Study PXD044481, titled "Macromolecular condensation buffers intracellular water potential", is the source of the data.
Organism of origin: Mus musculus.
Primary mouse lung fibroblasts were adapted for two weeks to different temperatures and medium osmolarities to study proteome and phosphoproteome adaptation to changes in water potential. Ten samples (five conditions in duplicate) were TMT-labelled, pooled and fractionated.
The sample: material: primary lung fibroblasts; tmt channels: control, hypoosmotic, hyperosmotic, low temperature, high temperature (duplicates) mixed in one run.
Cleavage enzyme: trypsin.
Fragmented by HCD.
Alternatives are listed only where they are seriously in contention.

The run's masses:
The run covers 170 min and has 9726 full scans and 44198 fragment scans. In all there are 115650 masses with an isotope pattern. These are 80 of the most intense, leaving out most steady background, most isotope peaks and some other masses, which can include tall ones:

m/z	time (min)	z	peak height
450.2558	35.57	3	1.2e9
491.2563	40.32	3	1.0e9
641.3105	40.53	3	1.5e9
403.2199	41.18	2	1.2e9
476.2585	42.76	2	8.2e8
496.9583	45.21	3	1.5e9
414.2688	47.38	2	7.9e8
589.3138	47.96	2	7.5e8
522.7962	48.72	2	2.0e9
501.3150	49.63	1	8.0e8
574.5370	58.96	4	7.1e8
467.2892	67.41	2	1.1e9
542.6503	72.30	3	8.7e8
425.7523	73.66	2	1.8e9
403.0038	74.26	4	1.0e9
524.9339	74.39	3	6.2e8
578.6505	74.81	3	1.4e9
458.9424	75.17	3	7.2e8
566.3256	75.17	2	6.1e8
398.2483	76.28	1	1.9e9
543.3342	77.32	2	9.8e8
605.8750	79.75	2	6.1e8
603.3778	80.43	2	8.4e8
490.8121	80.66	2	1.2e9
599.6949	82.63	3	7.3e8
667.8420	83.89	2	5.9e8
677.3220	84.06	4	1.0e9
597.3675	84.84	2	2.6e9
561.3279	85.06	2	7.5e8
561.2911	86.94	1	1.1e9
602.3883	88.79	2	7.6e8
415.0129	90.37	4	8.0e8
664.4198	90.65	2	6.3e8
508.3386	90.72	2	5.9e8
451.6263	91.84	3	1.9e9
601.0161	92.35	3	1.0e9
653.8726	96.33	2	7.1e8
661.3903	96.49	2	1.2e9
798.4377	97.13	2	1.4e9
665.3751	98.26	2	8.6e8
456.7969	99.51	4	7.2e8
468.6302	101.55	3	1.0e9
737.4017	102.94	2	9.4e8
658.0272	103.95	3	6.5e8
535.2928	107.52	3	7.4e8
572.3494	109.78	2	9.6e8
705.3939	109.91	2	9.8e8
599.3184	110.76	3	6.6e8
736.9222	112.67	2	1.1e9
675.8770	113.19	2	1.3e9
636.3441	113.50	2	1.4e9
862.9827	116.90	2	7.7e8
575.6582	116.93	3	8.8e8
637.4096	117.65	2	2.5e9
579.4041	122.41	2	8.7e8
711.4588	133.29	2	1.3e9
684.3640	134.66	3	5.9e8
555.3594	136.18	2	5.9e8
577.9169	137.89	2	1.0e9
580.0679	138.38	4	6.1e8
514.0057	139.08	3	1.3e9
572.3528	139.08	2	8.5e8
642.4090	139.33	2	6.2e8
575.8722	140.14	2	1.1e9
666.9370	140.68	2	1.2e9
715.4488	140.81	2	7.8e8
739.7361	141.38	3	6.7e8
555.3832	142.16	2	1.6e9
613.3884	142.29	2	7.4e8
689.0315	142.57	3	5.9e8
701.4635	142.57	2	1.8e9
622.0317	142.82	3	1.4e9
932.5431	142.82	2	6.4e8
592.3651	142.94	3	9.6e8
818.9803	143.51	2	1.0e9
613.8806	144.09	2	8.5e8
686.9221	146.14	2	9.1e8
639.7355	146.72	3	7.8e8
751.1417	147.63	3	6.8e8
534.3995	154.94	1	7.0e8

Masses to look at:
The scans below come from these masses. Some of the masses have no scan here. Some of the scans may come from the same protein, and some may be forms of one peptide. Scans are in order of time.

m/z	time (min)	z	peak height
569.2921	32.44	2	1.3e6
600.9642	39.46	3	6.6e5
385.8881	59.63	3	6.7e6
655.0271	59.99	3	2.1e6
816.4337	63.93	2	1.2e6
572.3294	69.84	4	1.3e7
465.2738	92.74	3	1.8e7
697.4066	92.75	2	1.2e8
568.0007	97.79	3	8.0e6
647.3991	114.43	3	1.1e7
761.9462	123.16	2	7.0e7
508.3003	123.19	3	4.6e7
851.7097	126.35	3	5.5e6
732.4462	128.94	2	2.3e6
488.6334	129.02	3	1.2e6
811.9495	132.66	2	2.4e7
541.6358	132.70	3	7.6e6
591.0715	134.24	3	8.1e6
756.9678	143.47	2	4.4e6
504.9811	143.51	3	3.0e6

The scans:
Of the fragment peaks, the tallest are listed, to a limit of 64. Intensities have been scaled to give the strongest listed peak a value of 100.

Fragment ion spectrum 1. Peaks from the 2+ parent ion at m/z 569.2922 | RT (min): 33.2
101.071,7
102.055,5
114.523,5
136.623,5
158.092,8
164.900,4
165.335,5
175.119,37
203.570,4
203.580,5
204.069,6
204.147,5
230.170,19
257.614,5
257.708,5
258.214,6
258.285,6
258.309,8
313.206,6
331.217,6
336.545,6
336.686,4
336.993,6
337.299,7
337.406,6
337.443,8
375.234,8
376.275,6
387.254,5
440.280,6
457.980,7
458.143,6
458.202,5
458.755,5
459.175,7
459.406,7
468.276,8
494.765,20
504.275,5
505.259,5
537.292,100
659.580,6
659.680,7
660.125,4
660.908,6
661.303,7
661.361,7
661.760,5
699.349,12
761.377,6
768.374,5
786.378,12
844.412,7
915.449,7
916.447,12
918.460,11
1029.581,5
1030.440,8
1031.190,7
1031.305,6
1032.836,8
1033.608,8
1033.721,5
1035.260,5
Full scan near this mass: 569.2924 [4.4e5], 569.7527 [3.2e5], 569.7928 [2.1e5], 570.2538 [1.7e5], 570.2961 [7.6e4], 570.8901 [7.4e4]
Proposed peptide: (tmt)-M(ox)QEESLR
How sure: fairly confident, 90%
Protein: SLAIN motif-containing protein 2 (Slain2, Q8CI08)
Assignments: p-CH4SO++ at 537.292, y1 at 175.119, tag ion at 230.170, b5-CH4SO at 786.378, b4-CH4SO at 699.349, y1-NH3 at 158.092, y3 at 375.234, immonium Q at 101.071, y6 at 761.377, y4 at 504.275, b2 at 505.259, immonium E at 102.055

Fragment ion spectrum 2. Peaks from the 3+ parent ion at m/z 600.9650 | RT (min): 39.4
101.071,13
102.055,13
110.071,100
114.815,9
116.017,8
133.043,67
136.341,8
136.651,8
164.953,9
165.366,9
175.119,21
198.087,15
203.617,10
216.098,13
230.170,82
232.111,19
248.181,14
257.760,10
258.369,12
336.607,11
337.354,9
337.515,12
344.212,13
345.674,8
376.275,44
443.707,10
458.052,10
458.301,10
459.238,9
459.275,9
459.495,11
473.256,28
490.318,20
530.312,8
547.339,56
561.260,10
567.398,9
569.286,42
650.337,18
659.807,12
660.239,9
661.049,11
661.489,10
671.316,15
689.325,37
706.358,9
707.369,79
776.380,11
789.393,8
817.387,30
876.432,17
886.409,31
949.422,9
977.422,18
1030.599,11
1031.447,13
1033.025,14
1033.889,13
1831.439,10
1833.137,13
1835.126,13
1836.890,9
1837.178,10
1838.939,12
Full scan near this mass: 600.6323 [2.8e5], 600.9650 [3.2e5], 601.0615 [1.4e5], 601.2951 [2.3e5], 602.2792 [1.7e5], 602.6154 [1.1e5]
Proposed peptide: (tmt)-TTMSPEVHQEQER
How sure: fairly confident, 90%
Protein: Alpha-mannosidase 2x (Man2a2, Q8BRK9)
Assignments: immonium H at 110.071, tag ion at 230.170, y5 at 689.325, y1 at 175.119, b4 at 650.337, b6 at 876.432, y5-H2O at 671.316, immonium Q at 101.071, immonium E at 102.055, y4 at 561.260

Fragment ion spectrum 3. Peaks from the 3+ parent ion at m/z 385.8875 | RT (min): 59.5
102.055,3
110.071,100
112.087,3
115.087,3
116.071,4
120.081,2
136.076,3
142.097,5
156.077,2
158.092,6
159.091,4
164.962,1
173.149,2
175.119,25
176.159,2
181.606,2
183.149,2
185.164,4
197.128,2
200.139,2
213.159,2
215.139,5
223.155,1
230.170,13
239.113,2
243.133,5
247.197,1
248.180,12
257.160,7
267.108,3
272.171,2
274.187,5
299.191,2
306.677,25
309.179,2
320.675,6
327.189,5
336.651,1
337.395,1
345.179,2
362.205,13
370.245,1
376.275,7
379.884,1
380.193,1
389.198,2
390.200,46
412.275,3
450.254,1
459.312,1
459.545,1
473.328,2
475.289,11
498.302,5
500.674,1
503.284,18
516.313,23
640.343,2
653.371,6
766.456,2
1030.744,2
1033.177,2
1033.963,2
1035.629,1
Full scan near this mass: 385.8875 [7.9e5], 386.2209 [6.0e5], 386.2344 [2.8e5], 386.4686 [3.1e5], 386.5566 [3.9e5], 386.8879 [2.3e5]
Proposed peptide: (tmt)-C(cam)LHELVR
How sure: confident, 98%
Protein: Chitobiosyldiphosphodolichol beta-mannosyltransferase (Alg1, Q921Q3)
Assignments: immonium H at 110.071, b1 at 390.200, y1 at 175.119, y4 at 516.313, b2 at 503.284, a1 at 362.205, tag ion at 230.170, a2 at 475.289, y2-NH3 at 257.160, b3++ at 320.675, y1-NH3 at 158.092, y5 at 653.371, internal EL at 243.133, y2 at 274.187, y4-H2O at 498.302, y5++ at 327.189, internal EL-CO at 215.139, internal LV-CO at 185.164, immonium E at 102.055, immonium R-NH3 at 112.087, internal HE at 267.108, internal LV at 213.159, b3 at 640.343, internal HE-CO at 239.113, y6 at 766.456, internal LHE at 380.193, p-H2O+++ at 379.884, y3-NH3 at 370.245

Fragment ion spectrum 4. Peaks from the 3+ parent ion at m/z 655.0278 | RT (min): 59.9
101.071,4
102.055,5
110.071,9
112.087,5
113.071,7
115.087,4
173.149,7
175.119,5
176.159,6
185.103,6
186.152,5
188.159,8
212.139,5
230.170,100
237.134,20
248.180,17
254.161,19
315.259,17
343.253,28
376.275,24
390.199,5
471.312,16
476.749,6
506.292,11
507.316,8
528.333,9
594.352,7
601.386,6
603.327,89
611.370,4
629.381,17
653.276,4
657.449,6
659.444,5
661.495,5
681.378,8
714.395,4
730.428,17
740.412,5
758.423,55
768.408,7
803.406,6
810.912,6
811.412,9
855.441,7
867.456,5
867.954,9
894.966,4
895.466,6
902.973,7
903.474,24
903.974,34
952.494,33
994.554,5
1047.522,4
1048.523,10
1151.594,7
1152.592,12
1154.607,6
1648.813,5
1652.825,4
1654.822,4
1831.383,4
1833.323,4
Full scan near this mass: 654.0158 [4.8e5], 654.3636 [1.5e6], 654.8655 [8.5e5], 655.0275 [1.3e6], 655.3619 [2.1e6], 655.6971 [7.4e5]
Proposed peptide: (tmt)-LQGTEPRPSSSSMK(tmt)
How sure: confident, 99%
Protein: Kinesin light chain 4 (Klc4, Q9DBS5)
Assignments: tag ion at 230.170, y9++ at 603.327, b5 at 758.423, y7 at 952.494, b1 at 343.253, y1 at 376.275, y2++ at 254.161, a5 at 730.428, a1 at 315.259, b4 at 629.381, b2 at 471.312, b7++ at 506.292, b3 at 528.333, y13++ isotope at 811.412, y4 at 681.378, y2 at 507.316, y6 at 855.441, y5 at 768.408, y3 at 594.352, a4 at 601.386, y7++ at 476.749, y13++ at 810.912, b7-NH3 at 994.554, immonium R-NH3 at 112.087, b5-H2O at 740.412, immonium E at 102.055, immonium Q at 101.071, b4-H2O at 611.370

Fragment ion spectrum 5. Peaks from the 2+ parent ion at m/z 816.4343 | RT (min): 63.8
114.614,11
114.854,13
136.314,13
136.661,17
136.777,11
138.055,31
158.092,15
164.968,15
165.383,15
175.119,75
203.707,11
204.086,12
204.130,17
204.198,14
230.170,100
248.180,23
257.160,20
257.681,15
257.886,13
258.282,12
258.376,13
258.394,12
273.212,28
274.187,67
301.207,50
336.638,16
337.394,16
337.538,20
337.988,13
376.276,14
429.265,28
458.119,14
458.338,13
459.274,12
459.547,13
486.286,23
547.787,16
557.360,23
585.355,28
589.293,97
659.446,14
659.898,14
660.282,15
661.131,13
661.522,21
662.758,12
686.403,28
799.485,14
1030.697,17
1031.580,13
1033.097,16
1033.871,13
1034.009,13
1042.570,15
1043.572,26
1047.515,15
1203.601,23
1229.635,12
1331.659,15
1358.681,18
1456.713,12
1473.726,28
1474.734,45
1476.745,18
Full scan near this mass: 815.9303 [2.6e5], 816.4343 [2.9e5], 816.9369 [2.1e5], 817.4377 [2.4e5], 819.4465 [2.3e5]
Proposed peptide: (tmt)-AQGVTLQDGEEVR with an M+1 precursor
How sure: fairly confident, 95%
Protein: Pyridine nucleotide-disulfide oxidoreductase domain-containing protein 2 (Pyroxd2, Q3U4I7)
Assignments: tag ion at 230.170, y5 at 589.293, y1 at 175.119, y2 at 274.187, b1 at 301.207, b5 at 686.403, a1 at 273.212, b4 at 585.355, b2 at 429.265, b8 isotope at 1043.572, a4 at 557.360, b3 at 486.286, y2-NH3 at 257.160, y1-NH3 at 158.092, b8 at 1042.570, b6 at 799.485

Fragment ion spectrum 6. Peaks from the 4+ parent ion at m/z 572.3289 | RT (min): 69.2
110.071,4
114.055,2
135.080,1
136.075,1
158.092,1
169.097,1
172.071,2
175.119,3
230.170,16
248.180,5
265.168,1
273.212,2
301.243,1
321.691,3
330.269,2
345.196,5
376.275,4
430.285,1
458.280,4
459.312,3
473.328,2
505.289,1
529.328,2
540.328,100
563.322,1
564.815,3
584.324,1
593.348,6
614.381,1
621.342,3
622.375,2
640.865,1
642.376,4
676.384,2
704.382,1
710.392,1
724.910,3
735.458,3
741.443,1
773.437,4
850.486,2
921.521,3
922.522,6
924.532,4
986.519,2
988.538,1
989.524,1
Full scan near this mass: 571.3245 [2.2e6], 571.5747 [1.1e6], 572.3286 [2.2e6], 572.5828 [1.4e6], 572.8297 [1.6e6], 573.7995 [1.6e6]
Proposed peptide: (ac)-AGNK(tmt)VPPALASHQPDRK(tmt)
How sure: fairly confident, 90%
Protein: Pseudouridylate synthase 1 homolog (Pus1, Q9WU56)
Assignments: tag ion at 230.170, y12++ at 773.437, b4 at 642.376, y1 at 376.275, immonium H at 110.071, y11++ at 724.910, b4++ at 321.691, b1 at 114.055, y10++ at 676.384, b5 at 741.443, a4 at 614.381, y6++ at 505.289, y9++ at 640.865, y8++ at 584.324

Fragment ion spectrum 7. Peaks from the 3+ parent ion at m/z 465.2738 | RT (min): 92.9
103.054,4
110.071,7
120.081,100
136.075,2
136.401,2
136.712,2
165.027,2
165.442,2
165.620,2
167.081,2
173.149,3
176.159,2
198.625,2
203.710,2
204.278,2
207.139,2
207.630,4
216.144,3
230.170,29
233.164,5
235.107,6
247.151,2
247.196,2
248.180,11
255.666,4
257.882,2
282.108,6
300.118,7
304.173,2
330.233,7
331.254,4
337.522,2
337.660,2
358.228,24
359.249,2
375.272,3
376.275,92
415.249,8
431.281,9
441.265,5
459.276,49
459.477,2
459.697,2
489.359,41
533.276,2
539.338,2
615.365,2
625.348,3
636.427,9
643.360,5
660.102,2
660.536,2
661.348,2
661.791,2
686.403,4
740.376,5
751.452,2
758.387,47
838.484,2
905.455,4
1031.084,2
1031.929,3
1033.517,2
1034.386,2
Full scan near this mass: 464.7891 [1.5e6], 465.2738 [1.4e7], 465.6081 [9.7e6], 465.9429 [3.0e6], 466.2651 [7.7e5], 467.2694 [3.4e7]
Proposed peptide: (tmt)-QTPSDFLK(tmt)
How sure: confident, 99%
Protein: U6 snRNA-associated Sm-like protein LSm6 (Lsm6, P62313)
Assignments: immonium F at 120.081, y1 at 376.275, b2 at 459.276, b5 at 758.387, y2 at 489.359, tag ion at 230.170, b1 at 358.228, a2 at 431.281, y3 at 636.427, a1 at 330.233, internal PSD at 300.118, internal PSD-H2O at 282.108, b2-H2O at 441.265, b4 at 643.360, b5-H2O at 740.376, b6 at 905.455, b4-H2O at 625.348, a4 at 615.365, y4 at 751.452, y1-NH3 at 359.249, y5 at 838.484

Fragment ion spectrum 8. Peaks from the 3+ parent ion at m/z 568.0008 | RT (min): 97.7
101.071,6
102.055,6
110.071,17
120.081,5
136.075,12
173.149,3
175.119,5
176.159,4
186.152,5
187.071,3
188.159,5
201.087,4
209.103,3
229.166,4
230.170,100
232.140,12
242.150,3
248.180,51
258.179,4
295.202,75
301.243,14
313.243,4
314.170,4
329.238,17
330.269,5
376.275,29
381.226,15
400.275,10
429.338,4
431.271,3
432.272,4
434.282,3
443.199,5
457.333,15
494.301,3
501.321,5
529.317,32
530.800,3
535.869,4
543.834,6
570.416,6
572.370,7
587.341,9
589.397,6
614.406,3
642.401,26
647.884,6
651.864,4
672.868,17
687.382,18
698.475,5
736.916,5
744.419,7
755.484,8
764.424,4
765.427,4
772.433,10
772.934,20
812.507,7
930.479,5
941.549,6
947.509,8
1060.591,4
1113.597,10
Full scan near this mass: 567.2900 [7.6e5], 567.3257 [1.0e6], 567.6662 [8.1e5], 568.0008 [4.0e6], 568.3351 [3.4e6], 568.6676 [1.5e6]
Proposed peptide: (tmt)-VAELLGEGDGRK(tmt)
How sure: confident, 99%
Protein: Kinesin light chain 4 (Klc4, Q9DBS5)
Assignments: tag ion at 230.170, y3++ at 295.202, b3 at 529.317, y1 at 376.275, b4 at 642.401, y11++ at 687.382, b1 at 329.238, y5++ at 381.226, a1 at 301.243, b9 at 1113.597, b2 at 400.275, y9++ at 587.341, b5 at 755.484, y7 at 947.509, b6 at 812.507, y3-NH3 at 572.370, y5-NH3 at 744.419, immonium E at 102.055, y3 at 589.397, b7 at 941.549, y7-NH3 at 930.479, a3 at 501.321, y10++ at 651.864, internal AE at 201.087, y8 at 1060.591, internal AEL at 314.170, y2-NH3++ at 258.179, y8++ at 530.800, internal GE at 187.071, a4 at 614.406

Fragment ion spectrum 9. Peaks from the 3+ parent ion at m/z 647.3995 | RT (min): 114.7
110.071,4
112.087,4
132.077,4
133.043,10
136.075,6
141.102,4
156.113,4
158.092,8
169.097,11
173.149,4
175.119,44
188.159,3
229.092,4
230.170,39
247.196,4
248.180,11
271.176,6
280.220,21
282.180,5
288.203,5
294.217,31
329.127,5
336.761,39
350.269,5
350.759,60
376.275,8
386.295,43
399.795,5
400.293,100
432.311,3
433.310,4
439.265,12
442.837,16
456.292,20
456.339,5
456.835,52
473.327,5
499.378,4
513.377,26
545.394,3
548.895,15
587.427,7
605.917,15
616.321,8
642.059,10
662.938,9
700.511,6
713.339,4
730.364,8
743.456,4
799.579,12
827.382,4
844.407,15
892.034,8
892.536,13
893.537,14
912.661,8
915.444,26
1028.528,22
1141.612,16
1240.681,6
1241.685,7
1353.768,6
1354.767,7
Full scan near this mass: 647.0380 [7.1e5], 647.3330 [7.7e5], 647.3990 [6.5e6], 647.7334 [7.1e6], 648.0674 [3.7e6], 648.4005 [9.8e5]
Proposed peptide: (tmt)-LK(tmt)VLIPLGPDC(cam)TR
How sure: tentative, 50%
Other candidates: (tmt)-K(tmt)LVLIPLGPDC(cam)TR - doubtful, 35%
These differ by one swap of neighbours.
Protein: Max-interacting protein 1 (Mxi1, P50540), if the peptide is right
Assignments for the leading candidate: b3++ at 400.293, b2++ at 350.759, b4++ at 456.835, y1 at 175.119, tag ion at 230.170, b5++ at 513.377, y10 at 1141.612, b3 at 799.579, immonium C(cam) at 133.043, b4 at 912.661, y1-NH3 at 158.092, b2 at 700.511, immonium R-NH3 at 112.087

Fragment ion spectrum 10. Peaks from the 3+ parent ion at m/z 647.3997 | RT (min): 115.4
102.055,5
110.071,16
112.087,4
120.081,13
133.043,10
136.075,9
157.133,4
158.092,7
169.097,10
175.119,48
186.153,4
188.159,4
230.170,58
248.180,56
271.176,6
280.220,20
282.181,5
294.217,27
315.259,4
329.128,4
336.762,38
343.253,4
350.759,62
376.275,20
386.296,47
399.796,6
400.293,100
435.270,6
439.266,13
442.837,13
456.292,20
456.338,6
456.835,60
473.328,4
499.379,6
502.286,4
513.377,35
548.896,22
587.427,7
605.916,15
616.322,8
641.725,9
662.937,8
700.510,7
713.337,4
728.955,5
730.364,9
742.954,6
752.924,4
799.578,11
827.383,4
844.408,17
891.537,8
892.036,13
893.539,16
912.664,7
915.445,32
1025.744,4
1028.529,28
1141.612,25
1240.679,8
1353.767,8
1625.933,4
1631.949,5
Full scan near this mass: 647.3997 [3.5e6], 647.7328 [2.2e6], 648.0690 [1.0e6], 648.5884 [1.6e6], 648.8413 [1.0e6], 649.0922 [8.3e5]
Proposed peptide: (tmt)-LK(tmt)VLIPLGPDC(cam)TR
How sure: fairly confident, 90%
Protein: Max-interacting protein 1 (Mxi1, P50540)
Assignments: b3++ at 400.293, b2++ at 350.759, b4++ at 456.835, tag ion at 230.170, y1 at 175.119, b5++ at 513.377, b3 at 799.578, immonium C(cam) at 133.043, p-NH3+++ at 641.725, y11 at 1240.679, b4 at 912.664, b2 at 700.510, y1-NH3 at 158.092, b5 at 1025.744, b1 at 343.253, a1 at 315.259, immonium R-NH3 at 112.087

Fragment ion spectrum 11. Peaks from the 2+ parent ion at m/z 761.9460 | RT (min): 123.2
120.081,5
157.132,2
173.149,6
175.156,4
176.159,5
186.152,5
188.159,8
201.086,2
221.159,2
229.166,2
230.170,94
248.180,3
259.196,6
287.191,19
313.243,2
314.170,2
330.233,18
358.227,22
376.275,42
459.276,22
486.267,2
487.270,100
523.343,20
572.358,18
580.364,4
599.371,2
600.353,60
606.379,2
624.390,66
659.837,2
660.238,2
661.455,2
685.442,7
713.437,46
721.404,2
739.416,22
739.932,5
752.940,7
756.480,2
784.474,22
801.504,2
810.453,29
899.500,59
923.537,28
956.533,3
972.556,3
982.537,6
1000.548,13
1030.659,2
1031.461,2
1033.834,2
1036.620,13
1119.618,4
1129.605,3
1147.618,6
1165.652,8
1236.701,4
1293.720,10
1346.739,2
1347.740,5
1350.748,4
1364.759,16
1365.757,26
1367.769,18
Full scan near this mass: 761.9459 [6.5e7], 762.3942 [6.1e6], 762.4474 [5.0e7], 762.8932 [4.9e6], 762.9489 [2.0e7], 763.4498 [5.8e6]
Proposed peptide: (tmt)-GAEILADTFK(tmt)
How sure: confident, 99%
Protein: N(G),N(G)-dimethylarginine dimethylaminohydrolase 1 (Ddah1, Q9CWS0)
Assignments: b3 at 487.270, tag ion at 230.170, y3 at 624.390, b4 at 600.353, b7 at 899.500, b5 at 713.437, y1 at 376.275, y5 at 810.453, y6 at 923.537, y4 at 739.416, b6 at 784.474, b2 at 358.227, a3 at 459.276, y2 at 523.343, b1 at 287.191, a4 at 572.358, a2 at 330.233, y7 at 1036.620, b8 at 1000.548, y8 at 1165.652, a5 at 685.442, p-H2O++ at 752.940, a1 at 259.196, b8-H2O at 982.537, b9 at 1147.618, immonium F at 120.081, y9 at 1236.701, a9 at 1119.618, b9-H2O at 1129.605, a8 at 972.556, a6 at 756.480, y3-H2O at 606.379, internal AEI at 314.170, y4-H2O at 721.404, internal AE at 201.086

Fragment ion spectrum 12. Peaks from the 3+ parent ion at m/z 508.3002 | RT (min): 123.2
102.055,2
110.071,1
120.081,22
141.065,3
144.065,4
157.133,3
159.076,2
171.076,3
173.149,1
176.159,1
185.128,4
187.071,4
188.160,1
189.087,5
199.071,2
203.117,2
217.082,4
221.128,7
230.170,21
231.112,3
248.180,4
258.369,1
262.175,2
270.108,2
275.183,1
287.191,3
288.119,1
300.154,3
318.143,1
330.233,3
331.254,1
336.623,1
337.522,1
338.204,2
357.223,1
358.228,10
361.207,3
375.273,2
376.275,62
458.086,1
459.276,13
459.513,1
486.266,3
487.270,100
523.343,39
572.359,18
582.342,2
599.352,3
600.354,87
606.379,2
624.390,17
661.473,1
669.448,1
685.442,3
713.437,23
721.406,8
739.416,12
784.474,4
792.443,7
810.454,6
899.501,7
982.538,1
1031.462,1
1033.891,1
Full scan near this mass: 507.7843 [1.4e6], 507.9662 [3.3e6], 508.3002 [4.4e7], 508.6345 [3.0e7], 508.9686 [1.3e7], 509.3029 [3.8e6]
Same neutral mass as scan 11, in a different charge state and at about the same time. The peaks in common include that scan's b5, b6, b7, y1, y2, y3, y4 and y5.
Proposed peptide: (tmt)-GAEILADTFK(tmt)
How sure: confident, 99%
Protein: N(G),N(G)-dimethylarginine dimethylaminohydrolase 1 (Ddah1, Q9CWS0)
Assignments: b3 at 487.270, b4 at 600.354, y1 at 376.275, y2 at 523.343, b5 at 713.437, immonium F at 120.081, tag ion at 230.170, a4 at 572.359, y3 at 624.390, a3 at 459.276, y4 at 739.416, b2 at 358.228, y4-H2O at 721.406, b7 at 899.501, y5-H2O at 792.443, y5 at 810.454, internal DT-CO at 189.087, b6 at 784.474, internal DT at 217.082, internal AD at 187.071, internal LA at 185.128, a5 at 685.442, internal LA-CO at 157.133, a2 at 330.233, internal LAD at 300.154, y4-H2O++ at 361.207, b1 at 287.191, y2++ at 262.175, internal AD-CO at 159.076, internal ADT-H2O at 270.108, internal DT-H2O at 199.071, y3-H2O at 606.379, immonium E at 102.055, b4-H2O at 582.342, internal ADT at 288.119, b8-H2O at 982.538

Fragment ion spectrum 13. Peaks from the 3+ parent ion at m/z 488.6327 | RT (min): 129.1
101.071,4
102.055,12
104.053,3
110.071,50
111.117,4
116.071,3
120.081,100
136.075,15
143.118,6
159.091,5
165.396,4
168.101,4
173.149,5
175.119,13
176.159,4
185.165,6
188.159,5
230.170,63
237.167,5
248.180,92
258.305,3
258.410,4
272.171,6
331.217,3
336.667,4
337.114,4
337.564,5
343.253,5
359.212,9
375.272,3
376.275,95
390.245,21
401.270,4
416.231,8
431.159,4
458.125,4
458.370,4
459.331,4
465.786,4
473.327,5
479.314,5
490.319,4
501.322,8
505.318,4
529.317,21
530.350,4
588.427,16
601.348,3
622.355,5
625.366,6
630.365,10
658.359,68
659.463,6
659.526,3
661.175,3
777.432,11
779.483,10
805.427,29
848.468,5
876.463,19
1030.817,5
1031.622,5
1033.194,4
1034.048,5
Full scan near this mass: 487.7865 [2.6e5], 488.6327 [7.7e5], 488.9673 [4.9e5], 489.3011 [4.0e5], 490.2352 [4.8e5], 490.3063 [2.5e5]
Proposed peptide: (tmt)-EGLEFAVIK(tmt)
How sure: confident, 99%
Protein: Pseudouridylate synthase 1 homolog (Pus1, Q9WU56)
Assignments: immonium F at 120.081, y1 at 376.275, b4 at 658.359, tag ion at 230.170, b5 at 805.427, b3 at 529.317, b6 at 876.463, y3 at 588.427, immonium E at 102.055, a5 at 777.432, a4 at 630.365, b1 at 359.212, a3 at 501.322, b2 at 416.231, y4 at 659.463, a6 at 848.468, y7-NH3 at 1031.622, a1 at 331.217

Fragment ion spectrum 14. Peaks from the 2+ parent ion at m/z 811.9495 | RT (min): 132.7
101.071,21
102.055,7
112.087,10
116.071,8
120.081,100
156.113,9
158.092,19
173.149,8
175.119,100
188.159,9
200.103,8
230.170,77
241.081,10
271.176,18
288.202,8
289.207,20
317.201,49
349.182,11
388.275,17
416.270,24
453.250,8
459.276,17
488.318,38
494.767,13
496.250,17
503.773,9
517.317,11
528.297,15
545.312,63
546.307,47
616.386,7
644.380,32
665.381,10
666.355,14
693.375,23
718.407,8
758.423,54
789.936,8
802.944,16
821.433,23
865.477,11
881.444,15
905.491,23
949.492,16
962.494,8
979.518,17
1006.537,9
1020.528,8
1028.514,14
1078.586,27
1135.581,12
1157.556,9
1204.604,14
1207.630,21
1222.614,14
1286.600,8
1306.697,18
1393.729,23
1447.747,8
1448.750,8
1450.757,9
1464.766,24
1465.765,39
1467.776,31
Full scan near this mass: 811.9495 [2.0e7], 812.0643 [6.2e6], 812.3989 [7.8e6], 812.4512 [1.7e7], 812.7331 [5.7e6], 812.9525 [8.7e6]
Proposed peptide: (tmt)-SVEVNFTESLLR
How sure: confident, 99%
Protein: Programmed cell death protein 10 (Pdcd10, Q8VE70)
Assignments: immonium F at 120.081, y1 at 175.119, tag ion at 230.170, b3 at 545.312, b5 at 758.423, b1 at 317.201, y4 at 488.318, b4 at 644.380, y9 at 1078.586, b2 at 416.270, b6 at 905.491, y10 at 1207.630, a1 at 289.207, y1-NH3 at 158.092, y11 at 1306.697, y2-NH3 at 271.176, a2 at 388.275, y8 at 979.518, p-H2O++ at 802.944, b9 at 1222.614, b9-H2O at 1204.604, b8 at 1135.581, a3 at 517.317, y7 at 865.477, immonium R-NH3 at 112.087, b7 at 1006.537, y6 at 718.407, y8-NH3 at 962.494, y2 at 288.202, a4 at 616.386, immonium E at 102.055

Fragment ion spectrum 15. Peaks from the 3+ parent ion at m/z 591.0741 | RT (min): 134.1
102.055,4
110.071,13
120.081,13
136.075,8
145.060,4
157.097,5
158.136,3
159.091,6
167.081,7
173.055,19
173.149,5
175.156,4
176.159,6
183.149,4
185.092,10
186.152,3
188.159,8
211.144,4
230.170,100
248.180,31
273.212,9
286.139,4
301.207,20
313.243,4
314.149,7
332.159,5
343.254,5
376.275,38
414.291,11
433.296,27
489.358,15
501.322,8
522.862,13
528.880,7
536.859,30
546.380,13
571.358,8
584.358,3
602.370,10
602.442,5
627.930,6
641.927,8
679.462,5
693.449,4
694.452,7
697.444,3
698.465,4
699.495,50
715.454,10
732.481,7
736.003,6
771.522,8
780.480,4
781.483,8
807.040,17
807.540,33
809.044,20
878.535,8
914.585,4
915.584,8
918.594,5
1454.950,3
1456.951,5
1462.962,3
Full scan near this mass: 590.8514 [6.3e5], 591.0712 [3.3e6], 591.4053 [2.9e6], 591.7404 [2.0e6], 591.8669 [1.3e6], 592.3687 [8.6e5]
Proposed peptide: (tmt)-ALSTLK(tmt)PLLK(tmt)
How sure: confident, 99%
Protein: Pyridine nucleotide-disulfide oxidoreductase domain-containing protein 2 (Pyroxd2, Q3U4I7)
Assignments: tag ion at 230.170, y4 at 699.495, y1 at 376.275, b6++ at 536.859, b1 at 301.207, y2 at 489.358, b2 at 414.291, b4 at 602.370, b5 at 715.454, a1 at 273.212, b3 at 501.322, b8++ at 641.927, y5++ at 528.880, y9++ at 736.003, y8++ at 679.462, y3 at 602.442, b9++ at 698.465, b4-H2O at 584.358, b5-H2O at 697.444

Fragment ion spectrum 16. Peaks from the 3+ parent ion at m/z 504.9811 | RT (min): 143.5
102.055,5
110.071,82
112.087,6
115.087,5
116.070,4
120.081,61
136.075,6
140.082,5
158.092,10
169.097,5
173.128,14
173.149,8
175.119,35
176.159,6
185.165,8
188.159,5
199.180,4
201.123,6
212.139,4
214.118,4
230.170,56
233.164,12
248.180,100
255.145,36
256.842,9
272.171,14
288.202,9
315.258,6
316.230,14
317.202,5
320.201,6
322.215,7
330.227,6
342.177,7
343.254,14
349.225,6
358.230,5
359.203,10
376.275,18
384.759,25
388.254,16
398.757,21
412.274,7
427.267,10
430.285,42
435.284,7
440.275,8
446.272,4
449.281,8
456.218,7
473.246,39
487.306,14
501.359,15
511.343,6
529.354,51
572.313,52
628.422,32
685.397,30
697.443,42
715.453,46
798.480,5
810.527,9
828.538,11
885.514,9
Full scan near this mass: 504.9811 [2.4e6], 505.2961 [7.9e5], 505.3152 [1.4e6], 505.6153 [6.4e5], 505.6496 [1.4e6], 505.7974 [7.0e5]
Proposed peptide: (tmt)-LSVVSLLVNSPR
How sure: confident, 99%
Protein: Alpha-mannosidase 2x (Man2a2, Q8BRK9)
Assignments: tag ion at 230.170, y5 at 572.313, b3 at 529.354, b5 at 715.453, b5-H2O at 697.443, b2 at 430.285, y4 at 473.246, y2-NH3 at 255.145, y1 at 175.119, b4 at 628.422, y6 at 685.397, a3 at 501.359, y2 at 272.171, b1 at 343.254, internal SL-CO at 173.128, b6 at 828.538, y1-NH3 at 158.092, y3 at 359.203, y8 at 885.514, b6-H2O at 810.527, b2-H2O at 412.274, y4-NH3 at 456.218, y3-NH3 at 342.177, internal SL at 201.123, b3-H2O at 511.343, immonium R-NH3 at 112.087, a1 at 315.258, y7 at 798.480, internal VN at 214.118

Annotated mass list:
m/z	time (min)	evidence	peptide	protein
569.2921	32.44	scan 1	(tmt)-M(ox)QEESLR	Slain2
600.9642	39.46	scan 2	(tmt)-TTMSPEVHQEQER	Man2a2
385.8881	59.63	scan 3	(tmt)-C(cam)LHELVR	Alg1
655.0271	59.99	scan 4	(tmt)-LQGTEPRPSSSSMK(tmt)	Klc4
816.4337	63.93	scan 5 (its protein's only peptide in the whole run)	(tmt)-AQGVTLQDGEEVR with an M+1 precursor	Pyroxd2 (rests on one peptide)
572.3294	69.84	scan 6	(ac)-AGNK(tmt)VPPALASHQPDRK(tmt)	Pus1
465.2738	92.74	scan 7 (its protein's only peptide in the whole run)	(tmt)-QTPSDFLK(tmt)	Lsm6 (rests on one peptide)
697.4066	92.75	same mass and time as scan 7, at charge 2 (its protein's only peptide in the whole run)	(tmt)-QTPSDFLK(tmt)	Lsm6 (rests on one peptide)
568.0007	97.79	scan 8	(tmt)-VAELLGEGDGRK(tmt)	Klc4
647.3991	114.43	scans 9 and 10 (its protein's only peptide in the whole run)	(tmt)-LK(tmt)VLIPLGPDC(cam)TR	Mxi1 (rests on one peptide)
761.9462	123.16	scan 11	(tmt)-GAEILADTFK(tmt)	Ddah1
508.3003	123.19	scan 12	(tmt)-GAEILADTFK(tmt)	Ddah1
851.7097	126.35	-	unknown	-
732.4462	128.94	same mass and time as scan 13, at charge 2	(tmt)-EGLEFAVIK(tmt)	Pus1
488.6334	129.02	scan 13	(tmt)-EGLEFAVIK(tmt)	Pus1
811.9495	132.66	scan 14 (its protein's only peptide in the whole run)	(tmt)-SVEVNFTESLLR	Pdcd10 (rests on one peptide)
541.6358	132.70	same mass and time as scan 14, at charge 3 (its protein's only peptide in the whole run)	(tmt)-SVEVNFTESLLR	Pdcd10 (rests on one peptide)
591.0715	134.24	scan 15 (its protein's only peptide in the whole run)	(tmt)-ALSTLK(tmt)PLLK(tmt)	Pyroxd2 (rests on one peptide)
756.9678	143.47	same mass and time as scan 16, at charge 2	(tmt)-LSVVSLLVNSPR	Man2a2
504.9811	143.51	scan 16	(tmt)-LSVVSLLVNSPR	Man2a2

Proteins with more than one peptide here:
- Scans 2 and 16: 2 peptides of Alpha-mannosidase 2x (Man2a2, Q8BRK9). These scans cover residues 661-672 and 994-1006 of its 1152 residues.
- Scans 4 and 8: 2 peptides of Kinesin light chain 4 (Klc4, Q9DBS5). These scans cover residues 506-517 and 573-586 of its 619 residues.
- Scans 5 and 15: 2 peptides of Pyridine nucleotide-disulfide oxidoreductase domain-containing protein 2 (Pyroxd2, Q3U4I7). These scans cover residues 198-207 and 322-334 of its 581 residues.
- Scans 6 and 13: 2 peptides of Pseudouridylate synthase 1 homolog (Pus1, Q9WU56). These scans cover residues 32-48 and 271-279 of its 423 residues.